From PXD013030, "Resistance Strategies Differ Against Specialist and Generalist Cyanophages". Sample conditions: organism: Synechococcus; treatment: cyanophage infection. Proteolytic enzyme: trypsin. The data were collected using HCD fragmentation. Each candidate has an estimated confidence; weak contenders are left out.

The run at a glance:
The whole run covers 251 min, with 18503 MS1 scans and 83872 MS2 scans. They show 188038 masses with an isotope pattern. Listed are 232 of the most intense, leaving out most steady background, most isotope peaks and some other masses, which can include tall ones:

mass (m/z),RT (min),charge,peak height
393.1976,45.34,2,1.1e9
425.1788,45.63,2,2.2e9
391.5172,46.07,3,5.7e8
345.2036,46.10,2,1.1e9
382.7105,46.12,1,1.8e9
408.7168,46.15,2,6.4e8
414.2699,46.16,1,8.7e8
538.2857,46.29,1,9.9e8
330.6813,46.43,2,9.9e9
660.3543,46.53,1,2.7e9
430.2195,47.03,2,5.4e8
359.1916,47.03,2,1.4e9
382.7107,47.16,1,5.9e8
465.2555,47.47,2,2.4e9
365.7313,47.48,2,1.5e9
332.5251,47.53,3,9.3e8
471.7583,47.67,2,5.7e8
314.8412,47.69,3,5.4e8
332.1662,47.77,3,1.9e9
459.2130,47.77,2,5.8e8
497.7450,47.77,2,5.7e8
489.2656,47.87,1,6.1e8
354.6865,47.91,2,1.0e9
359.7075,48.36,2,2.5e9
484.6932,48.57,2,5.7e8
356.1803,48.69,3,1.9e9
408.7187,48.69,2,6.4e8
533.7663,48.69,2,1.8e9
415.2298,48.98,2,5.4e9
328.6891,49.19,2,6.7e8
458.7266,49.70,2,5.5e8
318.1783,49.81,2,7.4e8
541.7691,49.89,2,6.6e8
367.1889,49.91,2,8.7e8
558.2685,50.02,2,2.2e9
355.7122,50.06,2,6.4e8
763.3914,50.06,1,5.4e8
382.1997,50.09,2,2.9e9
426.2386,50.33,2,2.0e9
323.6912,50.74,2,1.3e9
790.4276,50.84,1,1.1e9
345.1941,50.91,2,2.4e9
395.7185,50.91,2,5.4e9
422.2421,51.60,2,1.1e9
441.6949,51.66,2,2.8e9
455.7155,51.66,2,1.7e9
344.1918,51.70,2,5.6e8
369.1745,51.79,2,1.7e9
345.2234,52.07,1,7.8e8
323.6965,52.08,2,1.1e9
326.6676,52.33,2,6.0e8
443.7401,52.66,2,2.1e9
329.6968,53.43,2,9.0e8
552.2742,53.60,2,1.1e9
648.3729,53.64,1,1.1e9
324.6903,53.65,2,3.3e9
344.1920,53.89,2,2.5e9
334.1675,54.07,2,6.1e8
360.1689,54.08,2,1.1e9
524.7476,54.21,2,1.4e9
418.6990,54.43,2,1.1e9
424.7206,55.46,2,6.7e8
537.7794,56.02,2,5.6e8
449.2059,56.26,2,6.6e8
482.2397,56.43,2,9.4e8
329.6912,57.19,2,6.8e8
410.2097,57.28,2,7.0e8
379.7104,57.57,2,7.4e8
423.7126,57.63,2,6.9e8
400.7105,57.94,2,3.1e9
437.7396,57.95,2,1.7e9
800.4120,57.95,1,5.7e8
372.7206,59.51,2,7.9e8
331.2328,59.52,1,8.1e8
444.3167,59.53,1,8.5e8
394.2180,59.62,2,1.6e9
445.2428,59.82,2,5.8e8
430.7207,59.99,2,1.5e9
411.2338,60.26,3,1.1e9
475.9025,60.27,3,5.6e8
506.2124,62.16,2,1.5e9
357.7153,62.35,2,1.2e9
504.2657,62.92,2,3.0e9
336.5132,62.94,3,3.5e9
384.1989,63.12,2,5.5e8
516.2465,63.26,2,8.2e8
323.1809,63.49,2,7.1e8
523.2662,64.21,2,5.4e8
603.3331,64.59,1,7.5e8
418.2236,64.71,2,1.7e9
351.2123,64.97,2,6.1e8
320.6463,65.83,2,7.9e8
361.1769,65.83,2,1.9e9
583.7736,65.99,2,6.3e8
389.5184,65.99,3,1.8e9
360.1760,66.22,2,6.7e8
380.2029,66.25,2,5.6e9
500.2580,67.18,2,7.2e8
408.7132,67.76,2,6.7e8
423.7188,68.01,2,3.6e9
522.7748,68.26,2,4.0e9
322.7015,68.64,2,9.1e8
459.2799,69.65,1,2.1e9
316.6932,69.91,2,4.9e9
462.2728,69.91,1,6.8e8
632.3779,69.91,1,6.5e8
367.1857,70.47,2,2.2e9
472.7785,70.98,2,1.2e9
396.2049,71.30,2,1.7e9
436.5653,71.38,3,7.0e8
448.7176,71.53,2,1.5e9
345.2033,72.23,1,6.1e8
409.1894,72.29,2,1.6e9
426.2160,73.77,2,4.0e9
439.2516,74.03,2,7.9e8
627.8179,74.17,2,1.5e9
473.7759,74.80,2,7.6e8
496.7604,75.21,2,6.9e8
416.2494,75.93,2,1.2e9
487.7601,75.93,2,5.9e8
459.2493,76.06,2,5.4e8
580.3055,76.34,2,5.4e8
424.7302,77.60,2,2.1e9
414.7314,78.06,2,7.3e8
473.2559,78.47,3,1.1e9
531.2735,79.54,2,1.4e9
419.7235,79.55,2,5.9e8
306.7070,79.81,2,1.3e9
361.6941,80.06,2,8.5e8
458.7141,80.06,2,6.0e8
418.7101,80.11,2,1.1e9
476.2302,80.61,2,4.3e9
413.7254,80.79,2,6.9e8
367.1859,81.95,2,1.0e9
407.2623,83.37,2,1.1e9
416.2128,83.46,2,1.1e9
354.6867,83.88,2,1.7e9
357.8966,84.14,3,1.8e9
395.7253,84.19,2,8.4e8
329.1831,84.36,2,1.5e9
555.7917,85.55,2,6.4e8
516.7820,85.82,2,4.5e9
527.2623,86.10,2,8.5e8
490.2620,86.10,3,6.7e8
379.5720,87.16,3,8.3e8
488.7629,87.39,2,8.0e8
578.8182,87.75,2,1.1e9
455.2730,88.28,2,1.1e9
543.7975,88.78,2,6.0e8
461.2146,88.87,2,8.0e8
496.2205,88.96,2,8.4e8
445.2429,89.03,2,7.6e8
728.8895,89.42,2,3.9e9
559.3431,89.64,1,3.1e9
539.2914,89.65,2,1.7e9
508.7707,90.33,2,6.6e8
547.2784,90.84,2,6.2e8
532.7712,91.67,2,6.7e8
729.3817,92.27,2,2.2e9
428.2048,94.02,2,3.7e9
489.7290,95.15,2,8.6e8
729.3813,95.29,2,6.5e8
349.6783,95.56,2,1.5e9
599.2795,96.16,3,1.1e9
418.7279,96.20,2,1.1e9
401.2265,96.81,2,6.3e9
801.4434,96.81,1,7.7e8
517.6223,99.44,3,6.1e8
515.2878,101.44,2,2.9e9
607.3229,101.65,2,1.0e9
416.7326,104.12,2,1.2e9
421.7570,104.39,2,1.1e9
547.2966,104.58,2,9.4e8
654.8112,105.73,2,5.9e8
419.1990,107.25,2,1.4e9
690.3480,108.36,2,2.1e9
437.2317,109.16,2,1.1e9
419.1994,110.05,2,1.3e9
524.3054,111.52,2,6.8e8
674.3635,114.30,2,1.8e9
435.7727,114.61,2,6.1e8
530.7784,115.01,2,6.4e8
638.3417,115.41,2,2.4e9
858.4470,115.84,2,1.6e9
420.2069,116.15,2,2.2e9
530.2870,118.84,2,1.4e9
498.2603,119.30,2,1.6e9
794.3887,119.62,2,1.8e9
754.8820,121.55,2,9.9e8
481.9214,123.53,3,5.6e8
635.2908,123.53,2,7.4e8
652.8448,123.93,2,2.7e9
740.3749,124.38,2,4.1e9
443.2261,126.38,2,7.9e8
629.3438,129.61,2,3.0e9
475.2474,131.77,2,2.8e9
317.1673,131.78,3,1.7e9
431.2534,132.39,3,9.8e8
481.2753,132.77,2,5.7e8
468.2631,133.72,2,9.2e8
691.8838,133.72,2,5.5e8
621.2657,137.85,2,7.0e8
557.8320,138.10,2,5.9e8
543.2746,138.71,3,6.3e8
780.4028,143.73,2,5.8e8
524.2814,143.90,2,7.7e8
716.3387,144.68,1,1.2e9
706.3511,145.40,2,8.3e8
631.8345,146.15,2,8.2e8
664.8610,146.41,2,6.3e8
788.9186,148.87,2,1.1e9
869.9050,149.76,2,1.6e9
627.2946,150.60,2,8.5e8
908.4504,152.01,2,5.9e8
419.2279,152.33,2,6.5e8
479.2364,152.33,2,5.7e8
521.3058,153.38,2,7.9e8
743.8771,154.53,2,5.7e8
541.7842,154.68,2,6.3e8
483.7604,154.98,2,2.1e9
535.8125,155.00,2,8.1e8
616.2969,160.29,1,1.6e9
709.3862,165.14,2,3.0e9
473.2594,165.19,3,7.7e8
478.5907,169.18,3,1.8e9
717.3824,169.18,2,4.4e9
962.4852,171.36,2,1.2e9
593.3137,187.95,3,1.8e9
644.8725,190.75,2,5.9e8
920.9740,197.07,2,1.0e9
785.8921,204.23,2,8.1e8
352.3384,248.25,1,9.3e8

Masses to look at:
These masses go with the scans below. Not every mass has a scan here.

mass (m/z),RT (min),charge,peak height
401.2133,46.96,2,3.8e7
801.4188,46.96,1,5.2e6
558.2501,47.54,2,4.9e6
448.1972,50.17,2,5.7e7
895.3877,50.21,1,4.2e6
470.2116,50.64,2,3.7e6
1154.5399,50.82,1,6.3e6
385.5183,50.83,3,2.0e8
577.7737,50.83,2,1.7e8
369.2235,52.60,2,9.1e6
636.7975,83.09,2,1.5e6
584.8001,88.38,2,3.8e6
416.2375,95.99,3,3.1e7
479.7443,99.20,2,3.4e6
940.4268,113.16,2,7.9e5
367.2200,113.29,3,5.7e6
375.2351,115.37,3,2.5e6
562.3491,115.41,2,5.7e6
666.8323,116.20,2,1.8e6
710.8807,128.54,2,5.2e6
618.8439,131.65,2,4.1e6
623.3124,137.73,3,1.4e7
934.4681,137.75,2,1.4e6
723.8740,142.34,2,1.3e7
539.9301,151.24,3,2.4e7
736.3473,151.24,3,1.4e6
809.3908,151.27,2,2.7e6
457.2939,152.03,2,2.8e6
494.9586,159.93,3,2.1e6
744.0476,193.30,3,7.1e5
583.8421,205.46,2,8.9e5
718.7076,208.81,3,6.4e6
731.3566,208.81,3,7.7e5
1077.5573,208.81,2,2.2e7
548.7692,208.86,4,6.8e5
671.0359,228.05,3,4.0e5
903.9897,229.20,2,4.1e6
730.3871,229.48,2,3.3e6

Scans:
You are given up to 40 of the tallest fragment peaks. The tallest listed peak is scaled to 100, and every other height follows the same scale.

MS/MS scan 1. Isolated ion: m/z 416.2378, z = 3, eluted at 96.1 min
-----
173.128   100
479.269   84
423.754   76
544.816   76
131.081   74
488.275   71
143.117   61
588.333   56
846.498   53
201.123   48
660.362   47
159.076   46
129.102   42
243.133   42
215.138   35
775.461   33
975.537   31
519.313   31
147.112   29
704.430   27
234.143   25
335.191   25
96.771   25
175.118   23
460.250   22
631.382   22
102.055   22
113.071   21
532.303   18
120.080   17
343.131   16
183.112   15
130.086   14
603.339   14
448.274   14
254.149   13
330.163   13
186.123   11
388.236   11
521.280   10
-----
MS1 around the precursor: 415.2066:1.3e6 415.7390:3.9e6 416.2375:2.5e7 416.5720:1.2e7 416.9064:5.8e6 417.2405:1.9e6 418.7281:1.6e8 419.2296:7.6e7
Assigned peaks:
102.055 E immonium
129.102 y1-18
130.086 y1-17
131.081 a2
147.112 y1
159.076 b2
173.128 int(SL-28)
183.112 int(SL-18)
201.123 int(SL)
215.138 int(LT)
234.143 y2
243.133 int(LE)
254.149 b3-18
330.163 int(SLE)
335.191 y3
388.236 y7(2+)
423.754 y8(2+)
448.274 y4
479.269 y9-18(2+)
488.275 y9(2+)
519.313 y5
544.816 y10(2+)
588.333 y11(2+)
704.430 y6
775.461 y7
846.498 y8
975.537 y9
Leading candidate: ASLEAAK[Carbamidomethyl]ALTSK, probability 90%

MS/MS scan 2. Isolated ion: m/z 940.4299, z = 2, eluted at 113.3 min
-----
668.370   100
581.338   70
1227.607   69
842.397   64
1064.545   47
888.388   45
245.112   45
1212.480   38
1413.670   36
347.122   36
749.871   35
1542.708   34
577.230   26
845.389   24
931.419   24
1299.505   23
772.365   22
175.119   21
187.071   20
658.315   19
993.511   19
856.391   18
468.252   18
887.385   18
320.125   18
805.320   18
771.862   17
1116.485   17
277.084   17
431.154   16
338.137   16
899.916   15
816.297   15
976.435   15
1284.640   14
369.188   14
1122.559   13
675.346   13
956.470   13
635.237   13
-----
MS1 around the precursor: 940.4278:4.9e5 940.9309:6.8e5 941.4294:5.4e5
Assigned peaks:
187.071 int(GE)
277.084 int(EM[Oxidation])
320.125 y3-18
338.137 y3
369.188 b3
468.252 b4
581.338 b5
635.237 y6-18
668.370 b6
771.862 b15(2+)
772.365 b15(2+) 13C
816.297 y7
845.389 b16(2+)
887.385 b17-17(2+)
931.419 parent-18(2+)
993.511 b10
1064.545 b11
1212.480 y12
1227.607 b12
1284.640 b13
1299.505 y13
1413.670 b14
1542.708 b15
Leading candidate: RPDVISPGGNAYGEEM[Oxidation]TA, probability 99%

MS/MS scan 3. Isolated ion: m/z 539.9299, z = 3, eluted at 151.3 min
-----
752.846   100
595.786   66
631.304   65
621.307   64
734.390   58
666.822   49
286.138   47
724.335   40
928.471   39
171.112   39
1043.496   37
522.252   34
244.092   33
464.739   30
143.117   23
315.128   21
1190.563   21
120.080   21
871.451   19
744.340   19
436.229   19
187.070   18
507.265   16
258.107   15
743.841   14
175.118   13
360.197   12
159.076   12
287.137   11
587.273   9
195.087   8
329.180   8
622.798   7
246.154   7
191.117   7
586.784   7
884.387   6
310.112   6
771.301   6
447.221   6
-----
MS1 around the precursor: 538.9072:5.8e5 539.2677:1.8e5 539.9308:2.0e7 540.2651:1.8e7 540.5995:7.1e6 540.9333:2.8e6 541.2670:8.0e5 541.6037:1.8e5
Assigned peaks:
120.080 F immonium
143.117 a2
159.076 int(DA-28)
171.112 b2
175.118 y1
187.070 int(DA)
195.087 int(GH)
244.092 int(GDA)
246.154 y2
258.107 int(DAA)
286.138 b3
310.112 int(DGH)
315.128 int(GDAA)
360.197 y3
436.229 y7(2+)
464.739 y8(2+)
507.265 y4
522.252 y9(2+)
586.784 y10-18(2+)
587.273 y10-17(2+)
595.786 y10(2+)
621.307 y5
631.304 y11(2+)
666.822 y12(2+)
724.335 y13(2+)
734.390 y6
743.841 y14-18(2+)
744.340 y14-17(2+)
752.846 y14(2+)
871.451 y7
884.387 b9
928.471 y8
1043.496 y9
1190.563 y10
Leading candidate: LGDAAFDGHLNFNAR, probability 99%

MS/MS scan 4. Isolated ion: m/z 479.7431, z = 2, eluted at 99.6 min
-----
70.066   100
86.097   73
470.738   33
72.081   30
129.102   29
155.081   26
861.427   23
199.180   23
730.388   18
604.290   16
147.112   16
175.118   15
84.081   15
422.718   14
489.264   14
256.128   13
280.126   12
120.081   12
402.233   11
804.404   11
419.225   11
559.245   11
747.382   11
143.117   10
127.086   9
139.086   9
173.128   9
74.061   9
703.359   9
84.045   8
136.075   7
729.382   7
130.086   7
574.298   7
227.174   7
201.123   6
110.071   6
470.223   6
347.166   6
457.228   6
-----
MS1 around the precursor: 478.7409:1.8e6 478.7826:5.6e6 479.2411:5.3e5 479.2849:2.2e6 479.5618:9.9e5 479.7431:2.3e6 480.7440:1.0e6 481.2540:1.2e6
Assigned peaks:
70.066 P immonium
72.081 V immonium
74.061 T immonium
84.081 K-17 immonium
127.086 a2
129.102 y1-18
130.086 y1-17
147.112 y1
155.081 b2
173.128 int(TV-28)
201.123 int(TV)
256.128 b3
402.233 y4
470.223 b5
470.738 parent-18(2+)
489.264 y5
604.290 y6
703.359 y7
804.404 y8
861.427 y9
Leading candidate: PGTVDSPGTK, probability 99%

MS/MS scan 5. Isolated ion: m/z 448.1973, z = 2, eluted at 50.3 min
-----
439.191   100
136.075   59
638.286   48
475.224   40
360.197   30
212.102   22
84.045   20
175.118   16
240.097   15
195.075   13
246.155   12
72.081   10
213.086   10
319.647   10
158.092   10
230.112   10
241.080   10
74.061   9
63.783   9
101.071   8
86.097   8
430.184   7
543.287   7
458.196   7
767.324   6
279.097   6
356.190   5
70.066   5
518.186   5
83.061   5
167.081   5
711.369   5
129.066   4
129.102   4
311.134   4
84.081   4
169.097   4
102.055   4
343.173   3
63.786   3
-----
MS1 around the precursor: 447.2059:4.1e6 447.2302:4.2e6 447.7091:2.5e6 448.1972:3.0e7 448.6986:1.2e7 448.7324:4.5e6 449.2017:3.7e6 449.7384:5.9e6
Assigned peaks:
84.045 E-18 immonium
101.071 a1
102.055 E immonium
136.075 Y immonium
158.092 y1-17
175.118 y1
230.112 a2
240.097 b2-18
241.080 b2-17
246.155 y2
279.097 int(YD)
311.134 y5-17(2+)
319.647 y5(2+)
343.173 y3-17
360.197 y3
439.191 parent-18(2+)
458.196 y4-17
475.224 y4
518.186 b4-18
638.286 y5
767.324 y6
Leading candidate: QEYDNAR, probability 99%

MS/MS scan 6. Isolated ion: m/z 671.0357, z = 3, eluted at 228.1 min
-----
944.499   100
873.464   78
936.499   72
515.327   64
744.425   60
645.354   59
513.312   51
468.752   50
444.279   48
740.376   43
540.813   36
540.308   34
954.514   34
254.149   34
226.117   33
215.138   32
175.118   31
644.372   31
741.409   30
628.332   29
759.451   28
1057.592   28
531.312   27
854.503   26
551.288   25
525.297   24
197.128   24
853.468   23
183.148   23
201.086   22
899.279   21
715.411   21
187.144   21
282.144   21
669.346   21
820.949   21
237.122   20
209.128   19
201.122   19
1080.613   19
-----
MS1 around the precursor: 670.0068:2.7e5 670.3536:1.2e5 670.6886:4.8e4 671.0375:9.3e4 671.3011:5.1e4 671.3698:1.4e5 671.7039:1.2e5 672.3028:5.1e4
Assigned peaks:
183.148 a2
187.144 int(LT-28)
197.128 int(LT-18)
201.086 int(EA)
201.122 int(SL)
215.138 int(LT)
444.279 y4
513.312 y5-18
531.312 y5
540.308 b5
628.332 y6-17
645.354 y6
669.346 b6
740.376 b7
744.425 y7
853.468 b8
873.464 y8
936.499 b9-18
944.499 y9
954.514 b9
1057.592 y10
Leading candidate: PLTLDEALTLAEVNSPSLK, probability 99%

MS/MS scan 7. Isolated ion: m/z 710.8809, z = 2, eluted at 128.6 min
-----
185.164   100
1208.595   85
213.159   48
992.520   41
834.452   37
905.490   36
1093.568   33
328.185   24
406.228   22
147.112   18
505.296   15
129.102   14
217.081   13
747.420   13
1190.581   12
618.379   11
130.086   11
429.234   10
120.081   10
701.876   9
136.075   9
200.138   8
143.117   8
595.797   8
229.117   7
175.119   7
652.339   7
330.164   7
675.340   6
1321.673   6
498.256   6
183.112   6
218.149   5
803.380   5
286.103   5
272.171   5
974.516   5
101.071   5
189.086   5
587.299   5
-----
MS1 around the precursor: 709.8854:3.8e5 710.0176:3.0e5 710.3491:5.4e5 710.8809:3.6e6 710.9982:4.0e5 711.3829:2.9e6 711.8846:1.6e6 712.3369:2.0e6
Assigned peaks:
175.119 y1
229.117 b2
330.164 b3
429.234 b4
498.256 b5-18
701.876 parent-18(2+)
905.490 y8
974.516 y9-18
992.520 y9
Leading candidate: EVTVSVAGRVM[Oxidation]TR, probability 75%; or something unlisted, probability 25%

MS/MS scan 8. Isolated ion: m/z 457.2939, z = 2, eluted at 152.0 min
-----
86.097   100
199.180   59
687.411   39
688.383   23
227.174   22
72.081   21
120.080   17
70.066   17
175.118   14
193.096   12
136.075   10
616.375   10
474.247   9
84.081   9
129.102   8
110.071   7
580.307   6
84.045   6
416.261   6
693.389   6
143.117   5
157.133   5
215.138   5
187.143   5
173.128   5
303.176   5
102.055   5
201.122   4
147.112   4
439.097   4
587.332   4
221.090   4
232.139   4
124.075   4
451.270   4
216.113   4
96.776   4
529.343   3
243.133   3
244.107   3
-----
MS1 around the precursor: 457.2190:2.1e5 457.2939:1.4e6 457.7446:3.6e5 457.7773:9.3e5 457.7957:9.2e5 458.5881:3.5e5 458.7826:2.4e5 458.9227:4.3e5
Assigned peaks:
86.097 L/I immonium
173.128 int(SL-28)
175.118 y1
199.180 a2
201.122 int(SL)
227.174 b2
232.139 y2
303.176 y3
416.261 y4
529.343 y5
616.375 y6
687.411 y7
Leading candidate: LIASLLAGR, probability 99%

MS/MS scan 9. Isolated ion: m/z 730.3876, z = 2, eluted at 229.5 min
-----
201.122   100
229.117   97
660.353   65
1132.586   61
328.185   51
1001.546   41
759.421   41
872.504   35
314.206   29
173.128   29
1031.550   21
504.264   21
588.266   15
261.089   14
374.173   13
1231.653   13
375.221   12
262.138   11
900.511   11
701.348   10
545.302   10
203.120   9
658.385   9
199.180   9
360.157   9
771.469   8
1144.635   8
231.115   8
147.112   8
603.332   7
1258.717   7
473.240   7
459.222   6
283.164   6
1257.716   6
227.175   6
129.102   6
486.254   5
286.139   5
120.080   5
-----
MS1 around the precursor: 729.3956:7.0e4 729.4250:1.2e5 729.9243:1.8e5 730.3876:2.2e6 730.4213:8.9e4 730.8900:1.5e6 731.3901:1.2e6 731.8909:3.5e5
Assigned peaks:
129.102 y1-18
147.112 y1
201.122 a2
203.120 int(VM-28)
229.117 b2
231.115 int(VM)
261.089 int(ME)
262.138 y2
286.139 int(GVE)
328.185 b3
360.157 int(VME)
374.173 int(MEL)
375.221 y3
459.222 b4
473.240 int(LVME)
486.254 y4-18
504.264 y4
588.266 b5
603.332 y5
660.353 y6
701.348 b6
759.421 y7
872.504 y8
1001.546 y9
1132.586 y10
1231.653 y11
Leading candidate: DLVMELVGVELDK, probability 99%

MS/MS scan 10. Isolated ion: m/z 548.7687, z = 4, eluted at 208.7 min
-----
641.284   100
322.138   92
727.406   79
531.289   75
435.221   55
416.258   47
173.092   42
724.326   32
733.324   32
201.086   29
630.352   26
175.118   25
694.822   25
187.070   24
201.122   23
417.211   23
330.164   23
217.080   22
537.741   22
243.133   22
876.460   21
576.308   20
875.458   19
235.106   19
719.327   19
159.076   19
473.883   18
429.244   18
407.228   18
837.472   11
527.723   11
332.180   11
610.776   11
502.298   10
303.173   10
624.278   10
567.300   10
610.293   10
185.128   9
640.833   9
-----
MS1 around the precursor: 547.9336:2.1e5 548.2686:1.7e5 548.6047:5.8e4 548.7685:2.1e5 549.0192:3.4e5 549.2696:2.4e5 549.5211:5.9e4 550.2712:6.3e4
Assigned peaks:
173.092 a2
175.118 y1
201.086 b2
303.173 y2
416.258 y3
531.289 y4
576.308 b5
630.352 y5
694.822 y12(2+)
727.406 y6
Leading candidate: AEYLVDLPDINPSPVDLQR and a calcium ion in place of two protons (+37.947 Da), position not fixed by the fragments, probability 90%

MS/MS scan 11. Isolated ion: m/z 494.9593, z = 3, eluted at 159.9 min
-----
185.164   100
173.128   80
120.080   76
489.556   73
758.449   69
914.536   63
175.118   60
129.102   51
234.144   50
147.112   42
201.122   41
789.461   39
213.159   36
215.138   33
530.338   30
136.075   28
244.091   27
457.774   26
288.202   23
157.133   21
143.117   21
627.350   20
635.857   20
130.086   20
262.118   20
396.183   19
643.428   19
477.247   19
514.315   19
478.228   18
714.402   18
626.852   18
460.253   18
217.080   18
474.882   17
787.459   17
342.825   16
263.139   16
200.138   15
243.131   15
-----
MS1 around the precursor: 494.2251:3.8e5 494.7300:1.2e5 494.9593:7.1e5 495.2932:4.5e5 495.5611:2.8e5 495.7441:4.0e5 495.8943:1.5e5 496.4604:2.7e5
Assigned peaks:
175.118 y1
185.164 a2
213.159 b2
457.774 y8(2+)
514.315 y9(2+)
530.338 y4
626.852 y11-18(2+)
627.350 y11-17(2+)
635.857 y11(2+)
643.428 y5
758.449 y6
914.536 y8
Leading candidate: VLENLGVDLAK[Carbamidomethyl]VR, probability 70%; or something unlisted, probability 30%

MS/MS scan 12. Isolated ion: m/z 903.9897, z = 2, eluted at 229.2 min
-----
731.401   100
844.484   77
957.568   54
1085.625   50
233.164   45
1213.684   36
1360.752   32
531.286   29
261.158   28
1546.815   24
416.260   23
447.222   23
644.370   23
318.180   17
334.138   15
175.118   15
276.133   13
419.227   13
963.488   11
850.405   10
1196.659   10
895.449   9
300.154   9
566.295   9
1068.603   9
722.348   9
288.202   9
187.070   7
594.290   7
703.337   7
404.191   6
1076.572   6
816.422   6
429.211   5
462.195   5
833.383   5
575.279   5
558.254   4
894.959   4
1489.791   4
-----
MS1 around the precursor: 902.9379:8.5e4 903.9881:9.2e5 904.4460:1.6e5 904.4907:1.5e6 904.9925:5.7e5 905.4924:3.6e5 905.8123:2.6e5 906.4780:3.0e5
Assigned peaks:
175.118 y1
187.070 int(GE)
233.164 a2
261.158 b2
276.133 int(FQ)
288.202 y2
300.154 int(LGE)
318.180 b3
334.138 int(GEF)
404.191 int(FQQ)
416.260 y3
419.227 a4
429.211 b4-18
447.222 b4
462.195 int(GEFQ)
531.286 y4
566.295 a5
594.290 b5
644.370 y5
722.348 b6
731.401 y6
833.383 b7-17
844.484 y7
850.405 b7
957.568 y8
963.488 b8
1068.603 y9-17
1076.572 b9
1085.625 y9
1196.659 y10-17
1213.684 y10
1360.752 y11
1489.791 y12
1546.815 y13
Leading candidate: FLGEFQQLLSLDQLR, probability 99%

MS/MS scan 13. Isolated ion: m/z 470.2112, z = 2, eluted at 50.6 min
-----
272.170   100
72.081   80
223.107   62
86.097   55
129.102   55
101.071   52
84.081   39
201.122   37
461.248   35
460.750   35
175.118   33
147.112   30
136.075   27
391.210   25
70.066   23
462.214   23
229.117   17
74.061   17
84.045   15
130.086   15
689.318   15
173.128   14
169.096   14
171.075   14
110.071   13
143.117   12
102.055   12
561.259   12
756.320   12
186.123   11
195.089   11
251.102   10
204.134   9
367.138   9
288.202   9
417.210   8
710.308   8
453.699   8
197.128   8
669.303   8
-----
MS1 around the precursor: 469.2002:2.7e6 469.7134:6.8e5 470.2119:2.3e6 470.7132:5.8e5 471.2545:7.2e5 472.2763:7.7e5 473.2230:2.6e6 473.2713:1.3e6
Assigned peaks:
70.066 P immonium
84.045 Q-17 immonium
101.071 Q immonium
136.075 Y immonium
175.118 y1
223.107 a2
251.102 b2
272.170 y2
561.259 y5
689.318 y6
Leading candidate: SYQSSDPR, probability 95%

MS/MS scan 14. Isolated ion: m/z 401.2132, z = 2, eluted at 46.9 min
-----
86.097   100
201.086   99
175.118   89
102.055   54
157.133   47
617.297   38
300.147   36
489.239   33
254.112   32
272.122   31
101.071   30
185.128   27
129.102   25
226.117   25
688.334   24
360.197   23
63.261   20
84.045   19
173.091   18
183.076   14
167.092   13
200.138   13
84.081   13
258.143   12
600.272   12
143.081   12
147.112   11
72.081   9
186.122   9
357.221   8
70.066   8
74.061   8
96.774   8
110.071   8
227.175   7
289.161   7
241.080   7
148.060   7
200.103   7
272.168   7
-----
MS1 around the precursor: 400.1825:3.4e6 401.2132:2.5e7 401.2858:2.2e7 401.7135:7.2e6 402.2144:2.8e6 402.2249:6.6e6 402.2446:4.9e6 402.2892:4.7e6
Assigned peaks:
84.045 E-18 immonium
86.097 L/I immonium
101.071 Q immonium
102.055 E immonium
157.133 a2
173.091 int(EA-28)
175.118 y1
183.076 int(EA-18)
185.128 b2
200.103 int(AQ)
201.086 int(EA)
289.161 y2
300.147 y5-18(2+)
360.197 y3
489.239 y4
600.272 y5-17
617.297 y5
688.334 y6
Leading candidate: LAQEANR, probability 99%

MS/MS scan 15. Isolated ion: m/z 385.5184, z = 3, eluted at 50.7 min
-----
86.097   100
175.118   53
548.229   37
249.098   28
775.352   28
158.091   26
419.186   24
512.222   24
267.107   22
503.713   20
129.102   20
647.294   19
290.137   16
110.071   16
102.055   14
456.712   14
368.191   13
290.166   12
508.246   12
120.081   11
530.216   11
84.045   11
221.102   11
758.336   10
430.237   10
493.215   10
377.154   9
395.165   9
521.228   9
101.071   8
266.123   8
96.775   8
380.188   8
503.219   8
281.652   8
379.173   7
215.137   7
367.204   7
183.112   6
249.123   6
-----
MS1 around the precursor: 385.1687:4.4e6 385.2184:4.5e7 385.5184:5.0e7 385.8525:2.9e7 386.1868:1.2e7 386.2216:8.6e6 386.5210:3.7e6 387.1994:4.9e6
Assigned peaks:
84.045 E-18 immonium
86.097 L/I immonium
101.071 Q immonium
102.055 E immonium
110.071 H immonium
158.091 y1-17
175.118 y1
215.137 a2
249.098 int(EH-18)
266.123 int(HQ)
267.107 int(EH)
377.154 int(EHQ-18)
379.173 y6-18(2+)
380.188 b3
395.165 int(EHQ)
419.186 y3
456.712 y7(2+)
508.246 b4
512.222 y8-18(2+)
521.228 y8(2+)
530.216 y4-18
548.229 y4
647.294 y5
758.336 y6-17
775.352 y6
Leading candidate: IEHQVEEDR, probability 99%

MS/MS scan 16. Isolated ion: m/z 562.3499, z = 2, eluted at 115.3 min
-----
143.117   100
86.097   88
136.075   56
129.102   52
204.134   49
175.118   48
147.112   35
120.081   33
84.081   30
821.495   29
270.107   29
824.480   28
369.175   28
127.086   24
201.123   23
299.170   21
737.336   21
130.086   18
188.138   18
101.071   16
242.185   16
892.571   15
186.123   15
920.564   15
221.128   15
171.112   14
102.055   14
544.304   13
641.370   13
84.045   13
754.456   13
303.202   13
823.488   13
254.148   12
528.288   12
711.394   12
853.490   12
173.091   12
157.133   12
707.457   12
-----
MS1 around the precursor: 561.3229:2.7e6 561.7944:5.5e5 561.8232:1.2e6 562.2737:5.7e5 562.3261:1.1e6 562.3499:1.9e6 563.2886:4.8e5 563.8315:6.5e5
Assigned peaks:
84.081 K-17 immonium
86.097 L/I immonium
129.102 y1-18
130.086 y1-17
147.112 y1
186.123 y2-18
204.134 y2
303.202 y3
707.457 b7
821.495 b8
892.571 a9
920.564 b9
Leading candidate: RPAVLGINVGK, probability 90%

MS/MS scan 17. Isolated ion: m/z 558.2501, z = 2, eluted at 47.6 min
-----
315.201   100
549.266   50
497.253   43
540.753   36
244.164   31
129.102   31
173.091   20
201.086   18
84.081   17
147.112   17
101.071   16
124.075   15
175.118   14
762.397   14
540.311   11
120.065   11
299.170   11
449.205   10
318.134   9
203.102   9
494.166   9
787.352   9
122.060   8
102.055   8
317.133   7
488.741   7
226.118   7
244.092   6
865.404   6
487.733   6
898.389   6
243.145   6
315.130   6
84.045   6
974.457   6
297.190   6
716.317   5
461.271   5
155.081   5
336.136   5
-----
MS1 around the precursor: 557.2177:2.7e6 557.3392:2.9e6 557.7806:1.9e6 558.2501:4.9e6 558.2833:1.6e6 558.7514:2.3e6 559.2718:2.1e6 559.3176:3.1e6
Assigned peaks:
84.045 E-18 immonium
101.071 Q immonium
102.055 y1-18
120.065 y1
173.091 a2
201.086 b2
318.134 y3-18
336.136 y3
449.205 y9-18(2+)
716.317 y7
787.352 y8
898.389 y9-17
Leading candidate: AEQATAHASET, probability 99%

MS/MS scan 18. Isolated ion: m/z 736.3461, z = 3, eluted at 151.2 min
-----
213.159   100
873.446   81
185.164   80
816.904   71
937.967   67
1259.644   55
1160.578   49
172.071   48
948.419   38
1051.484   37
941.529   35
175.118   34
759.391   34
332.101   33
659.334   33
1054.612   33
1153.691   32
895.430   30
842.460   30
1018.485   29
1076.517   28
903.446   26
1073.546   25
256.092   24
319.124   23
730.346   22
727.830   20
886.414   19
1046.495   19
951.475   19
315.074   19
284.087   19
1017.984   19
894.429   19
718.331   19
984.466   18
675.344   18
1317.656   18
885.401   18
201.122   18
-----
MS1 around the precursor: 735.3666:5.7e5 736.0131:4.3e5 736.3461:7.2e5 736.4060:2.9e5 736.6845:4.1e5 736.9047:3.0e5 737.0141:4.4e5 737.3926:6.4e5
Assigned peaks:
172.071 b2
315.074 b3-17
332.101 b3
659.334 y12(2+)
759.391 y14(2+)
816.904 y15(2+)
873.446 y16(2+)
937.967 y17(2+)
948.419 y8
1017.984 y18(2+)
1018.485 y18(2+) 13C
1046.495 y19(2+)
1076.517 y9
1317.656 y12
Leading candidate: NGC[Carbamidomethyl]EIDSIGAIKDNLSDEQK as its M+1 isotope, probability 90%

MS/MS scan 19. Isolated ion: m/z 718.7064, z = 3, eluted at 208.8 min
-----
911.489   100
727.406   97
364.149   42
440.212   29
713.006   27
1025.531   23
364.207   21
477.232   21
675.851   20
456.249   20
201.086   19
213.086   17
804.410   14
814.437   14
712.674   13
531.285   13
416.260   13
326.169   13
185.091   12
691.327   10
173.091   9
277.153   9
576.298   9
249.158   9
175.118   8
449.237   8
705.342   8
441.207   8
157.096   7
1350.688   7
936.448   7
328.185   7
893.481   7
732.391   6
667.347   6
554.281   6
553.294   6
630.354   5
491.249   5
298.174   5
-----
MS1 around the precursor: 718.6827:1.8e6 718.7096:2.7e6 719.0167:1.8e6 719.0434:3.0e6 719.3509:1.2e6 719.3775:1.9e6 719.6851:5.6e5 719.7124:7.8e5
Compared with scan 10, this peptide measures about 37.95 Da lighter. Shared peaks include scan 10's b2, b5, y1, y3, y4, y5 and y6. Shifted by that mass, divided by the ion's charge: scan 10's y12(2+) to 675.851.
Assigned peaks:
157.096 int(PS-28)
173.091 a2
175.118 y1
185.091 int(PS)
201.086 b2
213.086 int(PD)
249.158 int(YL-28)
277.153 int(YL)
326.169 int(DLP)
328.185 int(LVD)
364.149 b3
364.207 y6(2+)
416.260 y3
440.212 int(PDIN)
449.237 a4
456.249 y8(2+)
477.232 b4
491.249 int(YLVD)
531.285 y4
553.294 int(PVDLQ)
576.298 b5
630.354 y5
675.851 y12(2+)
691.327 b6
727.406 y6
732.391 y13(2+)
804.410 b7
814.437 y7
893.481 y8-18
911.489 y8
1025.531 y9
1350.688 y12
Leading candidate: AEYLVDLPDINPSPVDLQR, probability 99%

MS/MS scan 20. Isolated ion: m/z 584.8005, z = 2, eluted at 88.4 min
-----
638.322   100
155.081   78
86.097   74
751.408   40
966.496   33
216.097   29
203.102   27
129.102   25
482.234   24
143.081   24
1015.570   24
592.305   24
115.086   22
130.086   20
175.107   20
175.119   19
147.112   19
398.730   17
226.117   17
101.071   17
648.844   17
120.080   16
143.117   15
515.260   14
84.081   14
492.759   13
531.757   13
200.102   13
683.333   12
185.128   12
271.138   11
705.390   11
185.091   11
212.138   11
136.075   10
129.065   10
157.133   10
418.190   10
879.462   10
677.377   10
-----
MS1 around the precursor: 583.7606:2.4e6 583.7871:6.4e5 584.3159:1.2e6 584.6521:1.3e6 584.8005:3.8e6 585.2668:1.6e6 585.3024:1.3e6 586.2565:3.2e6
Assigned peaks:
86.097 L/I immonium
101.071 Q immonium
136.075 Y immonium
175.107 a2
175.119 y1
185.091 b2-18
203.102 b2
216.097 int(SQ)
418.190 b4
482.234 y4
638.322 y6
751.408 y7
879.462 y8
966.496 y9
Leading candidate: TTSQIGVYSGR, probability 99%

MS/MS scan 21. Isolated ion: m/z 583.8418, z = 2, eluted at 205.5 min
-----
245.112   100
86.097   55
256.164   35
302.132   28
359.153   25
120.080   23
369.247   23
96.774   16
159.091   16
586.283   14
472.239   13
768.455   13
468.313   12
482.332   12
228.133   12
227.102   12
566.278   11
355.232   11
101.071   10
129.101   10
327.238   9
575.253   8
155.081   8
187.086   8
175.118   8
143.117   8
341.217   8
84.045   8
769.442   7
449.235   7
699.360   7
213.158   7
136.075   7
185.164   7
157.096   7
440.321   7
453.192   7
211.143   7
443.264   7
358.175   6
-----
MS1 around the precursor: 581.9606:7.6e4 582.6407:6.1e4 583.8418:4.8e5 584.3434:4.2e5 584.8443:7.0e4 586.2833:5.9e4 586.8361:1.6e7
Assigned peaks:
84.045 E-18 immonium
86.097 L/I immonium
129.101 a2
155.081 int(GP)
157.096 b2
185.164 int(VL-28)
213.158 int(VL)
227.102 y2-18
228.133 int(LN)
245.112 y2
256.164 b3
302.132 y3
327.238 a4
341.217 int(LLN)
355.232 b4
359.153 y4
369.247 int(GVVL)
440.321 a5
468.313 b5
472.239 y5
586.283 y6
699.360 y7
Leading candidate: VGVVLLNLGGPE, probability 99%

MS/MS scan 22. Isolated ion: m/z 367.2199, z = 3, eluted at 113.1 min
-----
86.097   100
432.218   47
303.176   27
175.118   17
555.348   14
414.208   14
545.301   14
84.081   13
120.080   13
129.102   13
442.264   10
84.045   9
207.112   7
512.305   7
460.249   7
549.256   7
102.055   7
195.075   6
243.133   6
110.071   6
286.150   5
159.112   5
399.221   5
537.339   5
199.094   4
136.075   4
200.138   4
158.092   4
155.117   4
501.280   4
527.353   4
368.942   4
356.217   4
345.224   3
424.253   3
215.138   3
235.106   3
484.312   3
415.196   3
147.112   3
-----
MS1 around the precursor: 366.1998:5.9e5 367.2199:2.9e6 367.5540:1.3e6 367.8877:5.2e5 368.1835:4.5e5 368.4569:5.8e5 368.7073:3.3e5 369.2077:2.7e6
Assigned peaks:
84.045 E-18 immonium
84.081 K-17 immonium
86.097 L/I immonium
102.055 E immonium
158.092 y1-17
175.118 y1
200.138 b2
215.138 int(LE-28)
243.133 int(LE)
286.150 y2-17
303.176 y2
356.217 int(LEL)
414.208 y3-18
415.196 y3-17
424.253 b4-18
432.218 y3
442.264 b4
484.312 int(KLEL)
527.353 a5
537.339 b5-18
545.301 y4
555.348 b5
Leading candidate: AKLELLEQR, probability 99%

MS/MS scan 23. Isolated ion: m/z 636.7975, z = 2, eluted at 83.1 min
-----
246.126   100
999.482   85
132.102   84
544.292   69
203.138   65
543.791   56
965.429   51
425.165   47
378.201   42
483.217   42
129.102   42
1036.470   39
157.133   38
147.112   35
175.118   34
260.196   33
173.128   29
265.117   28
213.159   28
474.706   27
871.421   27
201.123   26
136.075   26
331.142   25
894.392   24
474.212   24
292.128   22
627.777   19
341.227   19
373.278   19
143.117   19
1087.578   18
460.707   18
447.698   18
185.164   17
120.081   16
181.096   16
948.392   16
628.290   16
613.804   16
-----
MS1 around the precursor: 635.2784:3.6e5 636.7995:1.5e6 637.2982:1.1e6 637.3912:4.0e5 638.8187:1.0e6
Assigned peaks:
175.118 y1
246.126 a2
331.142 b3
628.290 parent-17(2+)
871.421 y7
999.482 y9
Leading candidate: C[Carbamidomethyl]IGATTLDEHR, probability 90%

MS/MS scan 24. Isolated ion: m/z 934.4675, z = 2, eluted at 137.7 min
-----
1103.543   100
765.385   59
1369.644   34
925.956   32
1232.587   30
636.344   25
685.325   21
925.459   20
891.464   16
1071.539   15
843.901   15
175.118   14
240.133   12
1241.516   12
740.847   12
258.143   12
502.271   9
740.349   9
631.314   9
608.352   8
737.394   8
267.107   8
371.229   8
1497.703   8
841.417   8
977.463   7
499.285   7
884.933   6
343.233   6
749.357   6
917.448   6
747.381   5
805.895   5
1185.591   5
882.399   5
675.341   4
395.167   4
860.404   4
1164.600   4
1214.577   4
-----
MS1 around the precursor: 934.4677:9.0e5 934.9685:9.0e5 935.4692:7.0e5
Assigned peaks:
175.118 y1
240.133 b3-18
258.143 b3
267.107 int(HE)
343.233 a4
371.229 b4
395.167 int(QHE)
499.285 b5
502.271 y4
608.352 a6
631.314 y5
636.344 b6
685.325 y11(2+)
737.394 a7
740.349 y12-18(2+)
740.847 y12-17(2+)
747.381 b7-18
749.357 y12(2+)
765.385 b7
805.895 y13(2+)
841.417 y14(2+)
884.933 y15(2+)
891.464 y7
925.459 parent-18(2+)
925.956 parent-17(2+)
977.463 b9
1103.543 y9
1214.577 y10-18
1232.587 y10
1369.644 y11
1497.703 y12
Leading candidate: VSALQHEPDFIEQAQR, probability 99%

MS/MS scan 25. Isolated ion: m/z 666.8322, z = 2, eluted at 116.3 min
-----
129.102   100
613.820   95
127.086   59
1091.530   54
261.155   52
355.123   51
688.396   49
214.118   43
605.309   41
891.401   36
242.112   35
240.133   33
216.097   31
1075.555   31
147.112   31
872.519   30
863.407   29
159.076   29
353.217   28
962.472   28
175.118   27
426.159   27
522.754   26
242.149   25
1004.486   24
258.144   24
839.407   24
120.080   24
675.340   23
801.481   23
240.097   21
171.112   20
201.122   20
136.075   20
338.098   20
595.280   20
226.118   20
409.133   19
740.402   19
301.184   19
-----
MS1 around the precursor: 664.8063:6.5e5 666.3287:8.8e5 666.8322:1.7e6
Assigned peaks:
129.102 y1-18
147.112 y1
159.076 b2
216.097 b3
258.144 y2-18
891.401 y8
1004.486 y9
Leading candidate: TGGLLNAAETEEK, probability 85%; or something unlisted, probability 15%

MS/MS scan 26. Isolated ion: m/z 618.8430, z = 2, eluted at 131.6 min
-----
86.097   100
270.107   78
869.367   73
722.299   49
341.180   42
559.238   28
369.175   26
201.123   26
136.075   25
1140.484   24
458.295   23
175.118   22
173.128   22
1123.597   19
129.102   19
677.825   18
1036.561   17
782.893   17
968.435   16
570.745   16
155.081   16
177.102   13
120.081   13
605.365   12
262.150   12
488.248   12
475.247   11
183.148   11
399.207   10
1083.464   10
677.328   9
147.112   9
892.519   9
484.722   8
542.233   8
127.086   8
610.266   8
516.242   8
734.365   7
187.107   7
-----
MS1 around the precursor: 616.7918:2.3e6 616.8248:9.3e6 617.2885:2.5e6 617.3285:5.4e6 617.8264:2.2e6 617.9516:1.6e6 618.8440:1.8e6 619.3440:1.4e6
Assigned peaks:
86.097 L/I immonium
120.081 F immonium
129.102 y1-18
147.112 y1
173.128 a2
201.123 b2
458.295 y4
605.365 y5
892.519 y8
1036.561 y10
1123.597 y11
Leading candidate: ISGSSTVFPITK, probability 99%

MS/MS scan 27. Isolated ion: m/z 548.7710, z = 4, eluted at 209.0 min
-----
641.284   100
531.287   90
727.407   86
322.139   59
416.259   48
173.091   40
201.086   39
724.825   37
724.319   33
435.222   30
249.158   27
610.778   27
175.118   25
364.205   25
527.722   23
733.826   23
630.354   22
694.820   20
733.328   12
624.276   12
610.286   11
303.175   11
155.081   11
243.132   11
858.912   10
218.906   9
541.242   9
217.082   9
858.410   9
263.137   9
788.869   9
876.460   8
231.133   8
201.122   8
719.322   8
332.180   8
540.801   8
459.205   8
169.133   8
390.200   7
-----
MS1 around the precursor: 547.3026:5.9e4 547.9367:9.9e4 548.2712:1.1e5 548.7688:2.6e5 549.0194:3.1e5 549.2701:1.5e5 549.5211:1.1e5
Compared with scan 19, this peptide measures about 37.96 Da heavier. Recurring here: scan 19's b2, y1, y3, y4, y5, y6 and y6(2+). Moved by the same mass, divided by the ion's charge: scan 19's y12(2+) to 694.820.
Assigned peaks:
173.091 a2
175.118 y1
201.086 b2
303.175 y2
364.205 y6(2+)
416.259 y3
531.287 y4
630.354 y5
694.820 y12(2+)
727.407 y6
858.410 y15(2+)
858.912 y15(2+) 13C
Leading candidate: AEYLVDLPDINPSPVDLQR and a potassium ion in place of a proton (+37.956 Da), position not fixed by the fragments, probability 90%

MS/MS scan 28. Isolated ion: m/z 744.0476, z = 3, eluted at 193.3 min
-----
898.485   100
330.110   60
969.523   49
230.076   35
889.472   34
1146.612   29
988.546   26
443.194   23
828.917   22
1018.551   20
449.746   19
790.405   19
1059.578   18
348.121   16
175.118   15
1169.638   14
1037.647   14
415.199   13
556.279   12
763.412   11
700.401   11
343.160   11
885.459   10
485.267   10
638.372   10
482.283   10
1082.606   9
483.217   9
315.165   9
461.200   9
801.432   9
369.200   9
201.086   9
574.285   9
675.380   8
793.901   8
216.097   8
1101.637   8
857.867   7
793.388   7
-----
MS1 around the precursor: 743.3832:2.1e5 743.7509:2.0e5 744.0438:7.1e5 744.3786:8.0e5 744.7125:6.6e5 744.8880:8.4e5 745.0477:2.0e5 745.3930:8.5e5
Assigned peaks:
175.118 y1
201.086 b2
330.110 b3-18
348.121 b3
369.200 y3
443.194 b4-18
449.746 y8(2+)
461.200 b4
482.283 y4
485.267 y9(2+)
556.279 b5-18
574.285 b5
638.372 y6
801.432 y7
828.917 y16(2+)
885.459 y17(2+)
898.485 y8
969.523 y9
1082.606 y10
1169.638 y11
Leading candidate: EAM[Oxidation]LLAEASESIAPYGVIGHR, probability 90%

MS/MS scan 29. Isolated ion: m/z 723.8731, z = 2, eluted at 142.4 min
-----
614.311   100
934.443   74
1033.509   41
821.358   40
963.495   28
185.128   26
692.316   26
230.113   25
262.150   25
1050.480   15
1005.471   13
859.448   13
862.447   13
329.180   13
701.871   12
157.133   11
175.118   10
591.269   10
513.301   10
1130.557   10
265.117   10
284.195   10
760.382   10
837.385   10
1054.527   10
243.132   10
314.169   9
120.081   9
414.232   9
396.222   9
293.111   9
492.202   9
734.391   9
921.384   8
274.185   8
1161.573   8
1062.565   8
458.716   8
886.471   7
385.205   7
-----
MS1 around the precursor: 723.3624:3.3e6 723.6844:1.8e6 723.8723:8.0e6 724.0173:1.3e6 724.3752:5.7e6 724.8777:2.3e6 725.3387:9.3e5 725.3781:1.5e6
Assigned peaks:
157.133 a2
175.118 y1
185.128 b2
230.113 int(TQ)
243.132 int(LE)
262.150 y2
329.180 int(TQV)
396.222 b4-18
414.232 b4
458.716 y8-18(2+)
492.202 y4
513.301 b5
591.269 y5
692.316 y6
821.358 y7
934.443 y8
1033.509 y9
1161.573 y10
Leading candidate: LATQVLETVDDSR, probability 99%

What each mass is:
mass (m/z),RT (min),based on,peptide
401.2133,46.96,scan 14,LAQEANR
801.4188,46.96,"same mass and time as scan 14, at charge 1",LAQEANR
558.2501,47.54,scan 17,AEQATAHASET
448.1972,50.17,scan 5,QEYDNAR
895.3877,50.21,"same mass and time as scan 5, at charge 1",QEYDNAR
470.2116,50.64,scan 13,SYQSSDPR
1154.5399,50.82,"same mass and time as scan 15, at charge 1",IEHQVEEDR
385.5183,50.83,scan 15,IEHQVEEDR
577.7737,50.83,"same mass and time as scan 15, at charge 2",IEHQVEEDR
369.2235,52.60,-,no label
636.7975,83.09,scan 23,C[Carbamidomethyl]IGATTLDEHR
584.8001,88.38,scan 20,TTSQIGVYSGR
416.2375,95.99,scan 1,ASLEAAK[Carbamidomethyl]ALTSK
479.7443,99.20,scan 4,PGTVDSPGTK
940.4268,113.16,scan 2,RPDVISPGGNAYGEEM[Oxidation]TA
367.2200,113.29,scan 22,AKLELLEQR
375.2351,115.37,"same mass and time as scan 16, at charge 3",RPAVLGINVGK
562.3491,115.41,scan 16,RPAVLGINVGK
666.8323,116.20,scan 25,TGGLLNAAETEEK
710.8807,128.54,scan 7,EVTVSVAGRVM[Oxidation]TR (uncertain)
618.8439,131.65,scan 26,ISGSSTVFPITK
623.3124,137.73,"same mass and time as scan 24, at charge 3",VSALQHEPDFIEQAQR
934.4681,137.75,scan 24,VSALQHEPDFIEQAQR
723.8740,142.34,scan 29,LATQVLETVDDSR
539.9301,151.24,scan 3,LGDAAFDGHLNFNAR
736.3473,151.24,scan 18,NGC[Carbamidomethyl]EIDSIGAIKDNLSDEQK as its M+1 isotope
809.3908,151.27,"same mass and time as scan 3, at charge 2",LGDAAFDGHLNFNAR
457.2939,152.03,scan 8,LIASLLAGR
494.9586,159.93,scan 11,VLENLGVDLAK[Carbamidomethyl]VR (uncertain)
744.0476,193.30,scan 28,EAM[Oxidation]LLAEASESIAPYGVIGHR
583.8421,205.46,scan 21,VGVVLLNLGGPE
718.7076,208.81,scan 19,AEYLVDLPDINPSPVDLQR
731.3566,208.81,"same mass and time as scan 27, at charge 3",AEYLVDLPDINPSPVDLQR with a potassium ion in place of a proton (+37.956 Da); the site is not settled
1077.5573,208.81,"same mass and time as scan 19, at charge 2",AEYLVDLPDINPSPVDLQR
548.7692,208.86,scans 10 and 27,AEYLVDLPDINPSPVDLQR with a calcium ion in place of two protons (+37.947 Da); the site is not settled
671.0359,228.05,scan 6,PLTLDEALTLAEVNSPSLK
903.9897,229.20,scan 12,FLGEFQQLLSLDQLR
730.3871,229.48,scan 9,DLVMELVGVELDK